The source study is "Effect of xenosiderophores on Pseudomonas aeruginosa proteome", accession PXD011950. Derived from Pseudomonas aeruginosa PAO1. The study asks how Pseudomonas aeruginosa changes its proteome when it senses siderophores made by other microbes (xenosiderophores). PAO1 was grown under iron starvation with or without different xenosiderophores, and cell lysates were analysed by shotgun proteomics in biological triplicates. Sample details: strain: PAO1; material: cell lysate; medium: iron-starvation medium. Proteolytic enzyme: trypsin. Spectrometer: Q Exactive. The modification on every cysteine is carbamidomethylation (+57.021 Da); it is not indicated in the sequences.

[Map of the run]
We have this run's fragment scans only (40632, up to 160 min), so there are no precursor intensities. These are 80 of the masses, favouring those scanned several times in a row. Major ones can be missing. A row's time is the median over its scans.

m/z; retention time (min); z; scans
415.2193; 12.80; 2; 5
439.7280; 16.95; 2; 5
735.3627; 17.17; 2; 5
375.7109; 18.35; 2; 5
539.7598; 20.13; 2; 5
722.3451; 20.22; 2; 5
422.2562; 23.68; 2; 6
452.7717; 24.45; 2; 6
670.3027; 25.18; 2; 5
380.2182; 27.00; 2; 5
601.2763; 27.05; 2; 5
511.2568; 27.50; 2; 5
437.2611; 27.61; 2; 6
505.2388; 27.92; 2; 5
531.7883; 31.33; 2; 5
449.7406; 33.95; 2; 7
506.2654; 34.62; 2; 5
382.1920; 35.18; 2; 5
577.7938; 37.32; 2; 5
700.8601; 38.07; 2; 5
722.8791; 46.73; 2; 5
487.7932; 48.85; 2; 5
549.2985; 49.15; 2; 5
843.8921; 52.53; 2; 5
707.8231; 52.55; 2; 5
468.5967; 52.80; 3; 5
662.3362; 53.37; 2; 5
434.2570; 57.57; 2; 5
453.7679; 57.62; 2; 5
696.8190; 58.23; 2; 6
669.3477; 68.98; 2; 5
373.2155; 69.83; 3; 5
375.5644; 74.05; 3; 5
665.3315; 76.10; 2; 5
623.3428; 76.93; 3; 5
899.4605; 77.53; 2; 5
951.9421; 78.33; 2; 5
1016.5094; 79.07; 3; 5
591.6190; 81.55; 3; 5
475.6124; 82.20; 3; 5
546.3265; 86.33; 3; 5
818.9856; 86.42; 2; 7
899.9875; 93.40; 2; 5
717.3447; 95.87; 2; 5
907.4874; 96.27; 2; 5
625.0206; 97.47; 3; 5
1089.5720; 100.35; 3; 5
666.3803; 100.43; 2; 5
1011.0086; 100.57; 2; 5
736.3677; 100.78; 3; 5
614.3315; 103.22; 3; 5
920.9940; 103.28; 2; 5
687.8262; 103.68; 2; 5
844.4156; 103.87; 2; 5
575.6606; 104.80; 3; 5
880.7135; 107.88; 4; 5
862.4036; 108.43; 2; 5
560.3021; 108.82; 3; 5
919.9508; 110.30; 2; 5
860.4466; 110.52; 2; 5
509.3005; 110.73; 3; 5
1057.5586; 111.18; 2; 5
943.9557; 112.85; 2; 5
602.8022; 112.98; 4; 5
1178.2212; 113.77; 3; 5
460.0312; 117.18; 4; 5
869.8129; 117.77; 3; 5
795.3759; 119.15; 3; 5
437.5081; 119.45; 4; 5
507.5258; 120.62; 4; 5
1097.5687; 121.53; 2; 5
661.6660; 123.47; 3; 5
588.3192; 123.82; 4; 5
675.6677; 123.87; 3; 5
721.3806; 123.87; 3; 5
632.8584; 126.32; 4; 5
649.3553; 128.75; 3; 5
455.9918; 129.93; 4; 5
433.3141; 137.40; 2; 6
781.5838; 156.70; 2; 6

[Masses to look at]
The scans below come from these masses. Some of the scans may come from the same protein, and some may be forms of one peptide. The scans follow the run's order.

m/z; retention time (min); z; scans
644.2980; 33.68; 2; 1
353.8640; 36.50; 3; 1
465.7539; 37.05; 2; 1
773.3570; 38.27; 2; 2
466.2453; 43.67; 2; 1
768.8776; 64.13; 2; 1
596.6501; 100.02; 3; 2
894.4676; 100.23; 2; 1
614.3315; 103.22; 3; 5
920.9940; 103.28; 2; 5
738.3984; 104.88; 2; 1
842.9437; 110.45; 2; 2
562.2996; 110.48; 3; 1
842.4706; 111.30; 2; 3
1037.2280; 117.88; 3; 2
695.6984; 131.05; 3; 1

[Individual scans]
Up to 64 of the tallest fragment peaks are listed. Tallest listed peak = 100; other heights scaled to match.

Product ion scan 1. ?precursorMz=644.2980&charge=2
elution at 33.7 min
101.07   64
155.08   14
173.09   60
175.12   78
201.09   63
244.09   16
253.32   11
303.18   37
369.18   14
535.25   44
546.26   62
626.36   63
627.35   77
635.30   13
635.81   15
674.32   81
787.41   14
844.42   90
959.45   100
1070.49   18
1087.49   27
Rank 1: AEQDGLQNEQR
ID confidence: 99%
Source protein: Chromosome partitioning protein ParA (PA4686, Q9HVA9)
What each peak is: 101.07 (imm Q), 173.09 (a2), 175.12 (y1), 201.09 (b2), 244.09 (QD internal), 303.18 (y2), 535.25 (y9-H2O 2+), 546.26 (y4), 635.30 (prec-H2O 2+), 635.81 (prec-H2O 2+ M+1), 674.32 (y5), 787.41 (y6), 844.42 (y7), 959.45 (y8), 1070.49 (y9-NH3)

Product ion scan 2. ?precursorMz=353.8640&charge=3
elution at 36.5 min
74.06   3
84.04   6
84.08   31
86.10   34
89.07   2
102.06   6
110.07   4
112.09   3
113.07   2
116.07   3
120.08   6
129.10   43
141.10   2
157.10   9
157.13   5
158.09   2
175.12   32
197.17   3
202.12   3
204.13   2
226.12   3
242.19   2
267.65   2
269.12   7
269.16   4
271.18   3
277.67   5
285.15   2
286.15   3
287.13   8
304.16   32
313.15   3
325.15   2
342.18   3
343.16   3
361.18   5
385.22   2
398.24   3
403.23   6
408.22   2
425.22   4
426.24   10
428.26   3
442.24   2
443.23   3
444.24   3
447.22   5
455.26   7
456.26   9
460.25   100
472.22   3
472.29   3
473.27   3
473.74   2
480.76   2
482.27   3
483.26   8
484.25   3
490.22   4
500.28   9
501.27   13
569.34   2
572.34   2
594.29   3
Rank 1: KISN[Deamidated]GVGVER
ID confidence: 95%
Source protein: Large ribosomal subunit protein bL19 (rplS, Q9HXQ2)
What each peak is: 84.04 (imm E-H2O), 84.08 (imm K-NH3), 86.10 (imm L/I), 102.06 (imm E), 112.09 (imm R-NH3), 129.10 (GV-CO internal), 157.10 (GV internal), 158.09 (y1-NH3), 175.12 (y1), 202.12 (y3 2+), 242.19 (b2), 286.15 (y2-H2O), 287.13 (y2-NH3), 304.16 (y2), 385.22 (y3-H2O), 403.23 (y3), 426.24 (b4-H2O), 442.24 (y4-H2O), 443.23 (y4-NH3), 444.24 (b4), 460.25 (y4), 473.27 (a5), 483.26 (b5-H2O), 501.27 (b5)

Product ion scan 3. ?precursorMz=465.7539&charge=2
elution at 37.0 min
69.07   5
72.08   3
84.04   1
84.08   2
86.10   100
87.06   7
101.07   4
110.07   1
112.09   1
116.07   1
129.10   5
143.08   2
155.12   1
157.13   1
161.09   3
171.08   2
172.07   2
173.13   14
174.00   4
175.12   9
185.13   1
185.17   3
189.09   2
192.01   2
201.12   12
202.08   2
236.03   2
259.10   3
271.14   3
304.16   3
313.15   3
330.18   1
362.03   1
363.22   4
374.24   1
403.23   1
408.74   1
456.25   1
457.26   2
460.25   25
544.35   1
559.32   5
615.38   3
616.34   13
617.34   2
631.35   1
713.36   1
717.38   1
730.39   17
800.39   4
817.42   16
Compared with scan 2, this peptide measures about 129.08 Da lighter. The peaks in common include that scan's y1, y2, y3 and y4.
Rank 1: ISNGVGVER
ID confidence: 99%
Source protein: Large ribosomal subunit protein bL19 (rplS, Q9HXQ2)
What each peak is: 72.08 (imm V), 84.04 (imm E-H2O), 86.10 (imm L/I), 87.06 (imm N), 112.09 (imm R-NH3), 172.07 (NG internal), 173.13 (a2), 175.12 (y1), 201.12 (b2), 202.08 (SN internal), 259.10 (SNG internal), 271.14 (NGV internal), 304.16 (y2), 403.23 (y3), 460.25 (y4), 559.32 (y5), 616.34 (y6), 713.36 (y7-NH3), 730.39 (y7), 800.39 (y8-NH3), 817.42 (y8)

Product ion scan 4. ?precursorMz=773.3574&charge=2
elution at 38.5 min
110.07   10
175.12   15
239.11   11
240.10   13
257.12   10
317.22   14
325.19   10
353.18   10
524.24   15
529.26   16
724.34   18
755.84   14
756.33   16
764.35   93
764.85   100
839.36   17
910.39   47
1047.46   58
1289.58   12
Rank 1: QQLEHADNNSYAR
ID confidence: 99%
Source protein: Chromosome partitioning protein ParA (PA4686, Q9HVA9)
What each peak is: 110.07 (imm H), 175.12 (y1), 239.11 (b2-H2O), 240.10 (b2-NH3), 257.12 (b2), 353.18 (b3-NH3), 524.24 (y9 2+), 724.34 (y6), 764.35 (prec-H2O 2+), 764.85 (prec-NH3 2+), 839.36 (y7), 910.39 (y8), 1047.46 (y9), 1289.58 (y11)

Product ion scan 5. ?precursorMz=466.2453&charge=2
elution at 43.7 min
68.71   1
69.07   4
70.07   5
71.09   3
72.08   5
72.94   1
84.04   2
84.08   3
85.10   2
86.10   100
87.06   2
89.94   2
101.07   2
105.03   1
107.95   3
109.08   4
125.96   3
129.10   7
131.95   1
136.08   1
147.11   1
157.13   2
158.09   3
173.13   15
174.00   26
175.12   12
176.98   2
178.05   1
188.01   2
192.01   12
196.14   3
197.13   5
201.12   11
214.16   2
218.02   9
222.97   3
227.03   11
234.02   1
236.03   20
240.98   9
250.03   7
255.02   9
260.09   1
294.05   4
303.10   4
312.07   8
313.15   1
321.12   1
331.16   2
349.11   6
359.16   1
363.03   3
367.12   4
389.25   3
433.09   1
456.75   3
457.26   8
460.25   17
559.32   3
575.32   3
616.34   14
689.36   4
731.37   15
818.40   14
Against scan 3, this peptide measures about 0.98 Da heavier. Shared peaks include scan 3's b2, y1, y4, y5 and y6. Shifted by that mass: that scan's y7 to 731.37, y8 to 818.40.
Rank 1: ISN[Deamidated]GVGVER
ID confidence: 99%
Source protein: Large ribosomal subunit protein bL19 (rplS, Q9HXQ2)
What each peak is: 72.08 (imm V), 84.04 (imm E-H2O), 86.10 (imm L/I), 158.09 (y1-NH3), 173.13 (a2), 175.12 (y1), 201.12 (b2), 260.09 (SN[Deamidated]G internal), 359.16 (SN[Deamidated]GV internal), 460.25 (y4), 559.32 (y5), 616.34 (y6), 731.37 (y7), 818.40 (y8)

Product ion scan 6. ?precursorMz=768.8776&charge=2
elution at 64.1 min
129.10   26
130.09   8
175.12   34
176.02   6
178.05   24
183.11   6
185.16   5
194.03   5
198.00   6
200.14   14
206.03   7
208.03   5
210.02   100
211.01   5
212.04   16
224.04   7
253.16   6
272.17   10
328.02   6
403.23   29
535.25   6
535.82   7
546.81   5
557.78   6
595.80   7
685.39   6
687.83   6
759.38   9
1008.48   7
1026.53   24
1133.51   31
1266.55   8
Rank 1: LREEFSQQDVER picked at isotope +1
ID confidence: 85%
Lower-ranked matches: none of these (15%)
Source protein: Chromosome partitioning protein ParA (PA4686, Q9HVA9)
What each peak is: 175.12 (y1), 253.16 (b2-NH3), 403.23 (y3), 759.38 (prec-H2O 2+), 1008.48 (y8), 1133.51 (b9), 1266.55 (y10)

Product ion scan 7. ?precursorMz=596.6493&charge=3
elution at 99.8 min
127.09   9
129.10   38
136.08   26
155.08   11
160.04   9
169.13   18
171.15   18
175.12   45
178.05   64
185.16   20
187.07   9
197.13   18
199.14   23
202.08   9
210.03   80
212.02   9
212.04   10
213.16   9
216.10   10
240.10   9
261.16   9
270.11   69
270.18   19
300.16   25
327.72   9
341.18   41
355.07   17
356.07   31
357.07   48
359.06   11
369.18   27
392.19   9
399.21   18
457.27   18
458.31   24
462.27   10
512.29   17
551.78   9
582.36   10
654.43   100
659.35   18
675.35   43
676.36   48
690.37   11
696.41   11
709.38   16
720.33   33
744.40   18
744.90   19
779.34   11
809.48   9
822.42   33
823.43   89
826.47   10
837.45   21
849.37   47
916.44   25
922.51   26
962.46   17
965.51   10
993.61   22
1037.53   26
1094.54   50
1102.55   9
Rank 1: TNKIIQQIEAEQMNK
ID confidence: 90%
Source protein: Large ribosomal subunit protein bL19 (rplS, Q9HXQ2)
What each peak is: 129.10 (y1-H2O), 216.10 (b2), 261.16 (y2), 392.19 (y3), 457.27 (b4), 720.33 (y6), 826.47 (b7), 849.37 (y7), 962.46 (y8)

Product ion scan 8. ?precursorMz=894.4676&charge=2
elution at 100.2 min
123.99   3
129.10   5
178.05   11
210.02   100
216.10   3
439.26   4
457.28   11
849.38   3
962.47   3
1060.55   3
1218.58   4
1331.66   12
The same neutral mass as scan 7, at another charge and at about the same time. Recurring here: that scan's b2, b4, y7 and y8.
Rank 1: TNKIIQQIEAEQMNK
ID confidence: 90%
Source protein: Large ribosomal subunit protein bL19 (rplS, Q9HXQ2)
What each peak is: 129.10 (y1-H2O), 216.10 (b2), 457.28 (b4), 849.38 (y7), 962.47 (y8), 1218.58 (y10), 1331.66 (y11)

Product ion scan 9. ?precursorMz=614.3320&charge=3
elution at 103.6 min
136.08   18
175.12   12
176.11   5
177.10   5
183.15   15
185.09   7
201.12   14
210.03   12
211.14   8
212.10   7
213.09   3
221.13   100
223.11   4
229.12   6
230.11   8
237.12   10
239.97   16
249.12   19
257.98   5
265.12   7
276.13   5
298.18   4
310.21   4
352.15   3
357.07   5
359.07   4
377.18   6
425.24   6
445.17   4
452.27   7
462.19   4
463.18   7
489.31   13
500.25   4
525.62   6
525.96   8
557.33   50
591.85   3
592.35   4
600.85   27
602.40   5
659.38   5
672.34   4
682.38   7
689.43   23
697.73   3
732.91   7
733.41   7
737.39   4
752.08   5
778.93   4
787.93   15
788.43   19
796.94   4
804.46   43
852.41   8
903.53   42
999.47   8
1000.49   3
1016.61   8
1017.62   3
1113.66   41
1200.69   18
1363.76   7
Rank 1: TFQTYSPIVDSLSVKR
ID confidence: 99%
Source protein: Large ribosomal subunit protein bL19 (rplS, Q9HXQ2)
What each peak is: 136.08 (imm Y), 175.12 (y1), 183.15 (PI-CO internal), 185.09 (SP internal), 201.12 (SL internal), 211.14 (PI internal), 212.10 (QT-H2O internal), 221.13 (a2), 230.11 (QT internal), 237.12 (TY-CO internal), 249.12 (b2), 265.12 (TY internal), 276.13 (FQ internal), 298.18 (SPI internal), 310.21 (PIV internal), 352.15 (TYS internal), 377.18 (b3), 425.24 (PIVD internal), 452.27 (y8 2+), 489.31 (y4), 557.33 (y10 2+), 591.85 (y11-H2O 2+), 592.35 (y11-H2O 2+ M+1), 600.85 (y11 2+), 602.40 (y5), 682.38 (y12 2+), 689.43 (y6), 732.91 (y13 2+), 733.41 (y13 2+ M+1), 787.93 (y14-H2O 2+), 788.43 (y14-NH3 2+), 796.94 (y14 2+), 804.46 (y7), 903.53 (y8), 1016.61 (y9), 1113.66 (y10), 1200.69 (y11), 1363.76 (y12)

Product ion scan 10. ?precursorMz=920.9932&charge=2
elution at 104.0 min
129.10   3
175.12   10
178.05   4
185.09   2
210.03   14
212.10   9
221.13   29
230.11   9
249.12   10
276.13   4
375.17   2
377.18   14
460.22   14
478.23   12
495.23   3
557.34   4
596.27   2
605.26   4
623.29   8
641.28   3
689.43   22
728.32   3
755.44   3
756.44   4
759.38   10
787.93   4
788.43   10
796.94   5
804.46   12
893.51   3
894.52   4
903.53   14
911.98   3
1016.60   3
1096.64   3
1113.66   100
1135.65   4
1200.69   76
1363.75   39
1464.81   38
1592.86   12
Same neutral mass as scan 9, at another charge and at about the same time. Shared peaks include that scan's y7, y8, y9, y10, y10 2+, y11, y12 and y14 2+.
Rank 1: TFQTYSPIVDSLSVKR
ID confidence: 99%
Source protein: Large ribosomal subunit protein bL19 (rplS, Q9HXQ2)
What each peak is: 175.12 (y1), 185.09 (SP internal), 212.10 (QT-H2O internal), 221.13 (a2), 230.11 (QT internal), 249.12 (b2), 276.13 (FQ internal), 377.18 (b3), 460.22 (b4-H2O), 478.23 (b4), 557.34 (y10 2+), 623.29 (b5-H2O), 641.28 (b5), 689.43 (y6), 728.32 (b6), 787.93 (y14-H2O 2+), 788.43 (y14-NH3 2+), 796.94 (y14 2+), 804.46 (y7), 903.53 (y8), 911.98 (prec-H2O 2+), 1016.60 (y9), 1096.64 (y10-NH3), 1113.66 (y10), 1200.69 (y11), 1363.75 (y12), 1464.81 (y13), 1592.86 (y14)

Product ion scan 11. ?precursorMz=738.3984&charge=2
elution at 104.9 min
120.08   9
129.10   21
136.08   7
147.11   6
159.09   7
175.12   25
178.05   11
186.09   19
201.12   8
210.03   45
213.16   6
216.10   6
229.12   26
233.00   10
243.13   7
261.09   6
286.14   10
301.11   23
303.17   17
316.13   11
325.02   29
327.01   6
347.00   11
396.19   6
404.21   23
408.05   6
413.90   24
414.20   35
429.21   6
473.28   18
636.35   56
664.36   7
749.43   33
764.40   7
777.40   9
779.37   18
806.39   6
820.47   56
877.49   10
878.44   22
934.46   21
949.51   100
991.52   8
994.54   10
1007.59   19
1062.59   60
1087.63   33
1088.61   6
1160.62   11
Rank 1: IDGQIEALYAQVR
ID confidence: 99%
Source protein: Chromosome partitioning protein ParA (PA4686, Q9HVA9)
What each peak is: 136.08 (imm Y), 175.12 (y1), 186.09 (GQ internal), 201.12 (a2), 229.12 (b2), 243.13 (IE internal), 286.14 (b3), 301.11 (DGQ internal), 396.19 (b4-H2O), 414.20 (b4), 473.28 (y4), 636.35 (y5), 749.43 (y6), 820.47 (y7), 949.51 (y8), 1062.59 (y9)

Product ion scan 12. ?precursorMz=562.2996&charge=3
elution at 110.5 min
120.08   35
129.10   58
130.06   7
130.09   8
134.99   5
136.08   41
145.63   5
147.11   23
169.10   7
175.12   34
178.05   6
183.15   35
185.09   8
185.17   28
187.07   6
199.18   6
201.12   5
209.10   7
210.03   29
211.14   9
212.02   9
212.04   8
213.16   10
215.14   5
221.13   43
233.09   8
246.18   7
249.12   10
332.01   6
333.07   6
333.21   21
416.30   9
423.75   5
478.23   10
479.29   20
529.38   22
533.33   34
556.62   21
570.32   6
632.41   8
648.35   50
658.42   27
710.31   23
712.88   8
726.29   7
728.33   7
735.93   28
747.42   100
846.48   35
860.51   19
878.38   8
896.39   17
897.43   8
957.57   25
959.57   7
Relative to scan 10, the neutral mass is about 156.09 Da lighter. Shared peaks include scan 10's b2, b4 and b6. Moved by the same mass: scan 10's y6 to 533.33 (y5 here), y7 to 648.35 (y6 here), y8 to 747.42 (y7 here), y9 to 860.51 (y8 here), y10 to 957.57 (y9 here).
Rank 1: TFQTYSPIVDSLSVK
ID confidence: 99%
Source protein: Large ribosomal subunit protein bL19 (rplS, Q9HXQ2)
What each peak is: 120.08 (imm F), 129.10 (y1-H2O), 130.09 (y1-NH3), 136.08 (imm Y), 147.11 (y1), 183.15 (PI-CO internal), 185.09 (SP internal), 185.17 (IV-CO internal), 201.12 (SL internal), 211.14 (PI internal), 213.16 (IV internal), 215.14 (y4-NH3 2+), 221.13 (a2), 246.18 (y2), 249.12 (b2), 333.21 (y3), 478.23 (b4), 479.29 (y9 2+), 533.33 (y5), 556.62 (prec-NH3 3+), 648.35 (y6), 710.31 (b6-H2O), 728.33 (b6), 747.42 (y7), 860.51 (y8), 957.57 (y9)
Probably co-isolated: EMAHQELGMELLKR/3 at m/z 562.29, with 175.12 (y1), 416.30 (y3), 529.38 (y4), 658.42 (y5), 726.29 (b6), 846.48 (y7), 896.39 (b8), 959.57 (y8)

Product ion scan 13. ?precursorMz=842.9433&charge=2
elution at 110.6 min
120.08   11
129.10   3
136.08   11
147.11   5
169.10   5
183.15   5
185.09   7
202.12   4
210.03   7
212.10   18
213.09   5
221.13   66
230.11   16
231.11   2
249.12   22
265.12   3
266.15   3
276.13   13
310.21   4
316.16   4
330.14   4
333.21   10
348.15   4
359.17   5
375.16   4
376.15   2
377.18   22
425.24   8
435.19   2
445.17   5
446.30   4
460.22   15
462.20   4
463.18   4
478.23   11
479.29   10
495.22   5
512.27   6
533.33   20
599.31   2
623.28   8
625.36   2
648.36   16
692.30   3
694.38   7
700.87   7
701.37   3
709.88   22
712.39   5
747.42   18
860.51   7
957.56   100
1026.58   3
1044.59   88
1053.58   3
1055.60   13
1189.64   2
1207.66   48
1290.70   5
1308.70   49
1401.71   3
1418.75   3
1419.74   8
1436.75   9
Same neutral mass as scan 12, in a different charge state and at about the same time. Shared peaks include scan 12's y1, y3, y5, y6, y7, y8, y9 and y9 2+.
Rank 1: TFQTYSPIVDSLSVK
ID confidence: 99%
Source protein: Large ribosomal subunit protein bL19 (rplS, Q9HXQ2)
What each peak is: 120.08 (imm F), 129.10 (y1-H2O), 136.08 (imm Y), 147.11 (y1), 185.09 (SP internal), 202.12 (QT-CO internal), 212.10 (QT-H2O internal), 221.13 (a2), 230.11 (QT internal), 231.11 (b2-H2O), 249.12 (b2), 265.12 (TY internal), 276.13 (FQ internal), 310.21 (PIV internal), 330.14 (YSP-H2O internal), 333.21 (y3), 348.15 (YSP internal), 359.17 (b3-H2O), 377.18 (b3), 425.24 (PIVD internal), 446.30 (y4), 460.22 (b4-H2O), 478.23 (b4), 479.29 (y9 2+), 512.27 (PIVDS internal), 533.33 (y5), 623.28 (b5-H2O), 625.36 (PIVDSL internal), 648.36 (y6), 709.88 (y13-H2O 2+), 747.42 (y7), 860.51 (y8), 957.56 (y9), 1026.58 (y10-H2O), 1044.59 (y10), 1189.64 (y11-H2O), 1207.66 (y11), 1290.70 (y12-H2O), 1308.70 (y12), 1418.75 (y13-H2O), 1419.74 (y13-NH3), 1436.75 (y13)

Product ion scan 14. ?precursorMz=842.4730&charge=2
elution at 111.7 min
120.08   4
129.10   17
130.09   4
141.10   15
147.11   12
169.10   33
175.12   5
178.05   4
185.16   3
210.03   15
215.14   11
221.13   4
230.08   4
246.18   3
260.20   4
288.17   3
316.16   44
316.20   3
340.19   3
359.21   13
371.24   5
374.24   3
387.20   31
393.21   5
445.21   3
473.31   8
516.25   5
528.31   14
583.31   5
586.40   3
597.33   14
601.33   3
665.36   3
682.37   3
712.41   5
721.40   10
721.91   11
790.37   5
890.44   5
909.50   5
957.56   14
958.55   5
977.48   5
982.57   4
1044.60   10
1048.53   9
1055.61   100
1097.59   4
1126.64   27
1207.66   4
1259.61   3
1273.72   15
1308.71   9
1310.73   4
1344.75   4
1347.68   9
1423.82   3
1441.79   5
Rank 1: EIPAFAPGDTVIVQVK
ID confidence: 99%
Source protein: Large ribosomal subunit protein bL19 (rplS, Q9HXQ2)
What each peak is: 120.08 (imm F), 129.10 (y1-H2O), 130.09 (y1-NH3), 141.10 (PA-CO internal), 147.11 (y1), 169.10 (PA internal), 215.14 (a2), 246.18 (y2), 316.16 (PAF internal), 340.19 (b3), 374.24 (y3), 387.20 (PAFA internal), 393.21 (b4-H2O), 473.31 (y4), 528.31 (y10 2+), 583.31 (PGDTVI internal), 586.40 (y5), 712.41 (y14-H2O 2+), 721.40 (y14 2+), 721.91 (y14 2+ M+1), 958.55 (y9), 1055.61 (y10), 1126.64 (y11), 1273.72 (y12), 1344.75 (y13), 1441.79 (y14)

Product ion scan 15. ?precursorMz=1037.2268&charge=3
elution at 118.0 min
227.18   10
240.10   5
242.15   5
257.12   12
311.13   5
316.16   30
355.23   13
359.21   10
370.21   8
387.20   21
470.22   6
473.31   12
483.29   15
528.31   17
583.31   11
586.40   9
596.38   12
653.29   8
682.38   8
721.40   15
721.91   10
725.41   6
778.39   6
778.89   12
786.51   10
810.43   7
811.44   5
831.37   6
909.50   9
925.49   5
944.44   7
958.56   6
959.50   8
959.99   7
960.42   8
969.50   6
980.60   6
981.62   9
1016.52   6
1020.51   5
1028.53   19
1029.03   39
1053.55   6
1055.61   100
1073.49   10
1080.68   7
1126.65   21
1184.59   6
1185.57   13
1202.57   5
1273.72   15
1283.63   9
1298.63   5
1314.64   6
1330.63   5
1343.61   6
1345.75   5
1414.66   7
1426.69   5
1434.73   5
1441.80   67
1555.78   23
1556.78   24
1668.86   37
Relative to scan 14, this peptide measures about 1425.73 Da heavier. The peaks in common include scan 14's y5, y9, y10, y10 2+, y11, y12, y14 and y14 2+.
Rank 1: IIQQIEAEQMNKEIPAFAPGDTVIVQVK
ID confidence: 99%
Source protein: Large ribosomal subunit protein bL19 (rplS, Q9HXQ2)
What each peak is: 227.18 (b2), 242.15 (IQ internal), 257.12 (QQ internal), 316.16 (PAF internal), 355.23 (b3), 370.21 (IQQ internal), 387.20 (PAFA internal), 470.22 (PGDTV internal), 473.31 (y4), 483.29 (b4), 528.31 (y10 2+), 583.31 (PGDTVI internal), 586.40 (y5), 596.38 (b5), 721.40 (y14 2+), 725.41 (b6), 778.39 (b13 2+), 786.51 (y7), 925.49 (b8), 958.56 (y9), 1053.55 (b9), 1055.61 (y10), 1126.65 (y11), 1184.59 (b10), 1273.72 (y12), 1298.63 (b11), 1441.80 (y14), 1555.78 (b13), 1556.78 (b13 M+1), 1668.86 (b14)

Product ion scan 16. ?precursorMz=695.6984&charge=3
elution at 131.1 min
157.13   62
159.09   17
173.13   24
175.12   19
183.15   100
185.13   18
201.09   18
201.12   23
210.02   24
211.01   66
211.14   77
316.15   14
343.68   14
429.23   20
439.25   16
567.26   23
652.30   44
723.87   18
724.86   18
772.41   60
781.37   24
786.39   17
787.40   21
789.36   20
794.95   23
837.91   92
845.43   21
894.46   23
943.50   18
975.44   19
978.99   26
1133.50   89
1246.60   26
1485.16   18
Rank 1: LSPLLDSLLGTWHDYAGAR
ID confidence: 99%
Source protein: Chromosome partitioning protein ParA (PA4686, Q9HVA9)
What each peak is: 159.09 (imm W), 173.13 (a2), 175.12 (y1), 183.15 (PL-CO internal), 201.12 (b2), 211.14 (PL internal), 316.15 (LDS internal), 429.23 (LLDS internal), 439.25 (PLLD internal), 567.26 (y10 2+), 652.30 (y6), 723.87 (y13 2+), 781.37 (y14 2+), 789.36 (y7), 837.91 (y15 2+), 894.46 (y16 2+), 975.44 (y8), 1133.50 (y10), 1246.60 (y11)

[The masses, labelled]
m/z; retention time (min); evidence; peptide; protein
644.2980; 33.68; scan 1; AEQDGLQNEQR; Chromosome partitioning protein ParA (Q9HVA9)
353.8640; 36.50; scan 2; KISN[Deamidated]GVGVER; rplS
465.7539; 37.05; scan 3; ISNGVGVER; rplS
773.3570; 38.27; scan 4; QQLEHADNNSYAR; Chromosome partitioning protein ParA (Q9HVA9)
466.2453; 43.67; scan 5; ISN[Deamidated]GVGVER; rplS
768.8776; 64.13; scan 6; LREEFSQQDVER picked at isotope +1; Chromosome partitioning protein ParA (Q9HVA9)
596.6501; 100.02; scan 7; TNKIIQQIEAEQMNK; rplS
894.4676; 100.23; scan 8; TNKIIQQIEAEQMNK; rplS
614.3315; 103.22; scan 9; TFQTYSPIVDSLSVKR; rplS
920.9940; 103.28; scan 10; TFQTYSPIVDSLSVKR; rplS
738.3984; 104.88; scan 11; IDGQIEALYAQVR; Chromosome partitioning protein ParA (Q9HVA9)
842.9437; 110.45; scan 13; TFQTYSPIVDSLSVK; rplS
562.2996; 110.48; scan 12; TFQTYSPIVDSLSVK; rplS
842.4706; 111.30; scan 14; EIPAFAPGDTVIVQVK; rplS
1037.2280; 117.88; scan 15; IIQQIEAEQMNKEIPAFAPGDTVIVQVK; rplS
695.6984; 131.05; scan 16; LSPLLDSLLGTWHDYAGAR; Chromosome partitioning protein ParA (Q9HVA9)

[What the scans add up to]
- Scans 1, 4, 6, 11 and 16: 5 peptides of Chromosome partitioning protein ParA (PA4686, Q9HVA9). These scans cover residues 267-285, 298-308, 392-416 and 643-655 of its 948 residues.
- Scans 2, 3, 5, 7, 8, 9, 10, 12, 13, 14 and 15: 7 peptides of Large ribosomal subunit protein bL19 (rplS, Q9HXQ2). These scans cover residues 2-32 and 64-89 of its 116 residues.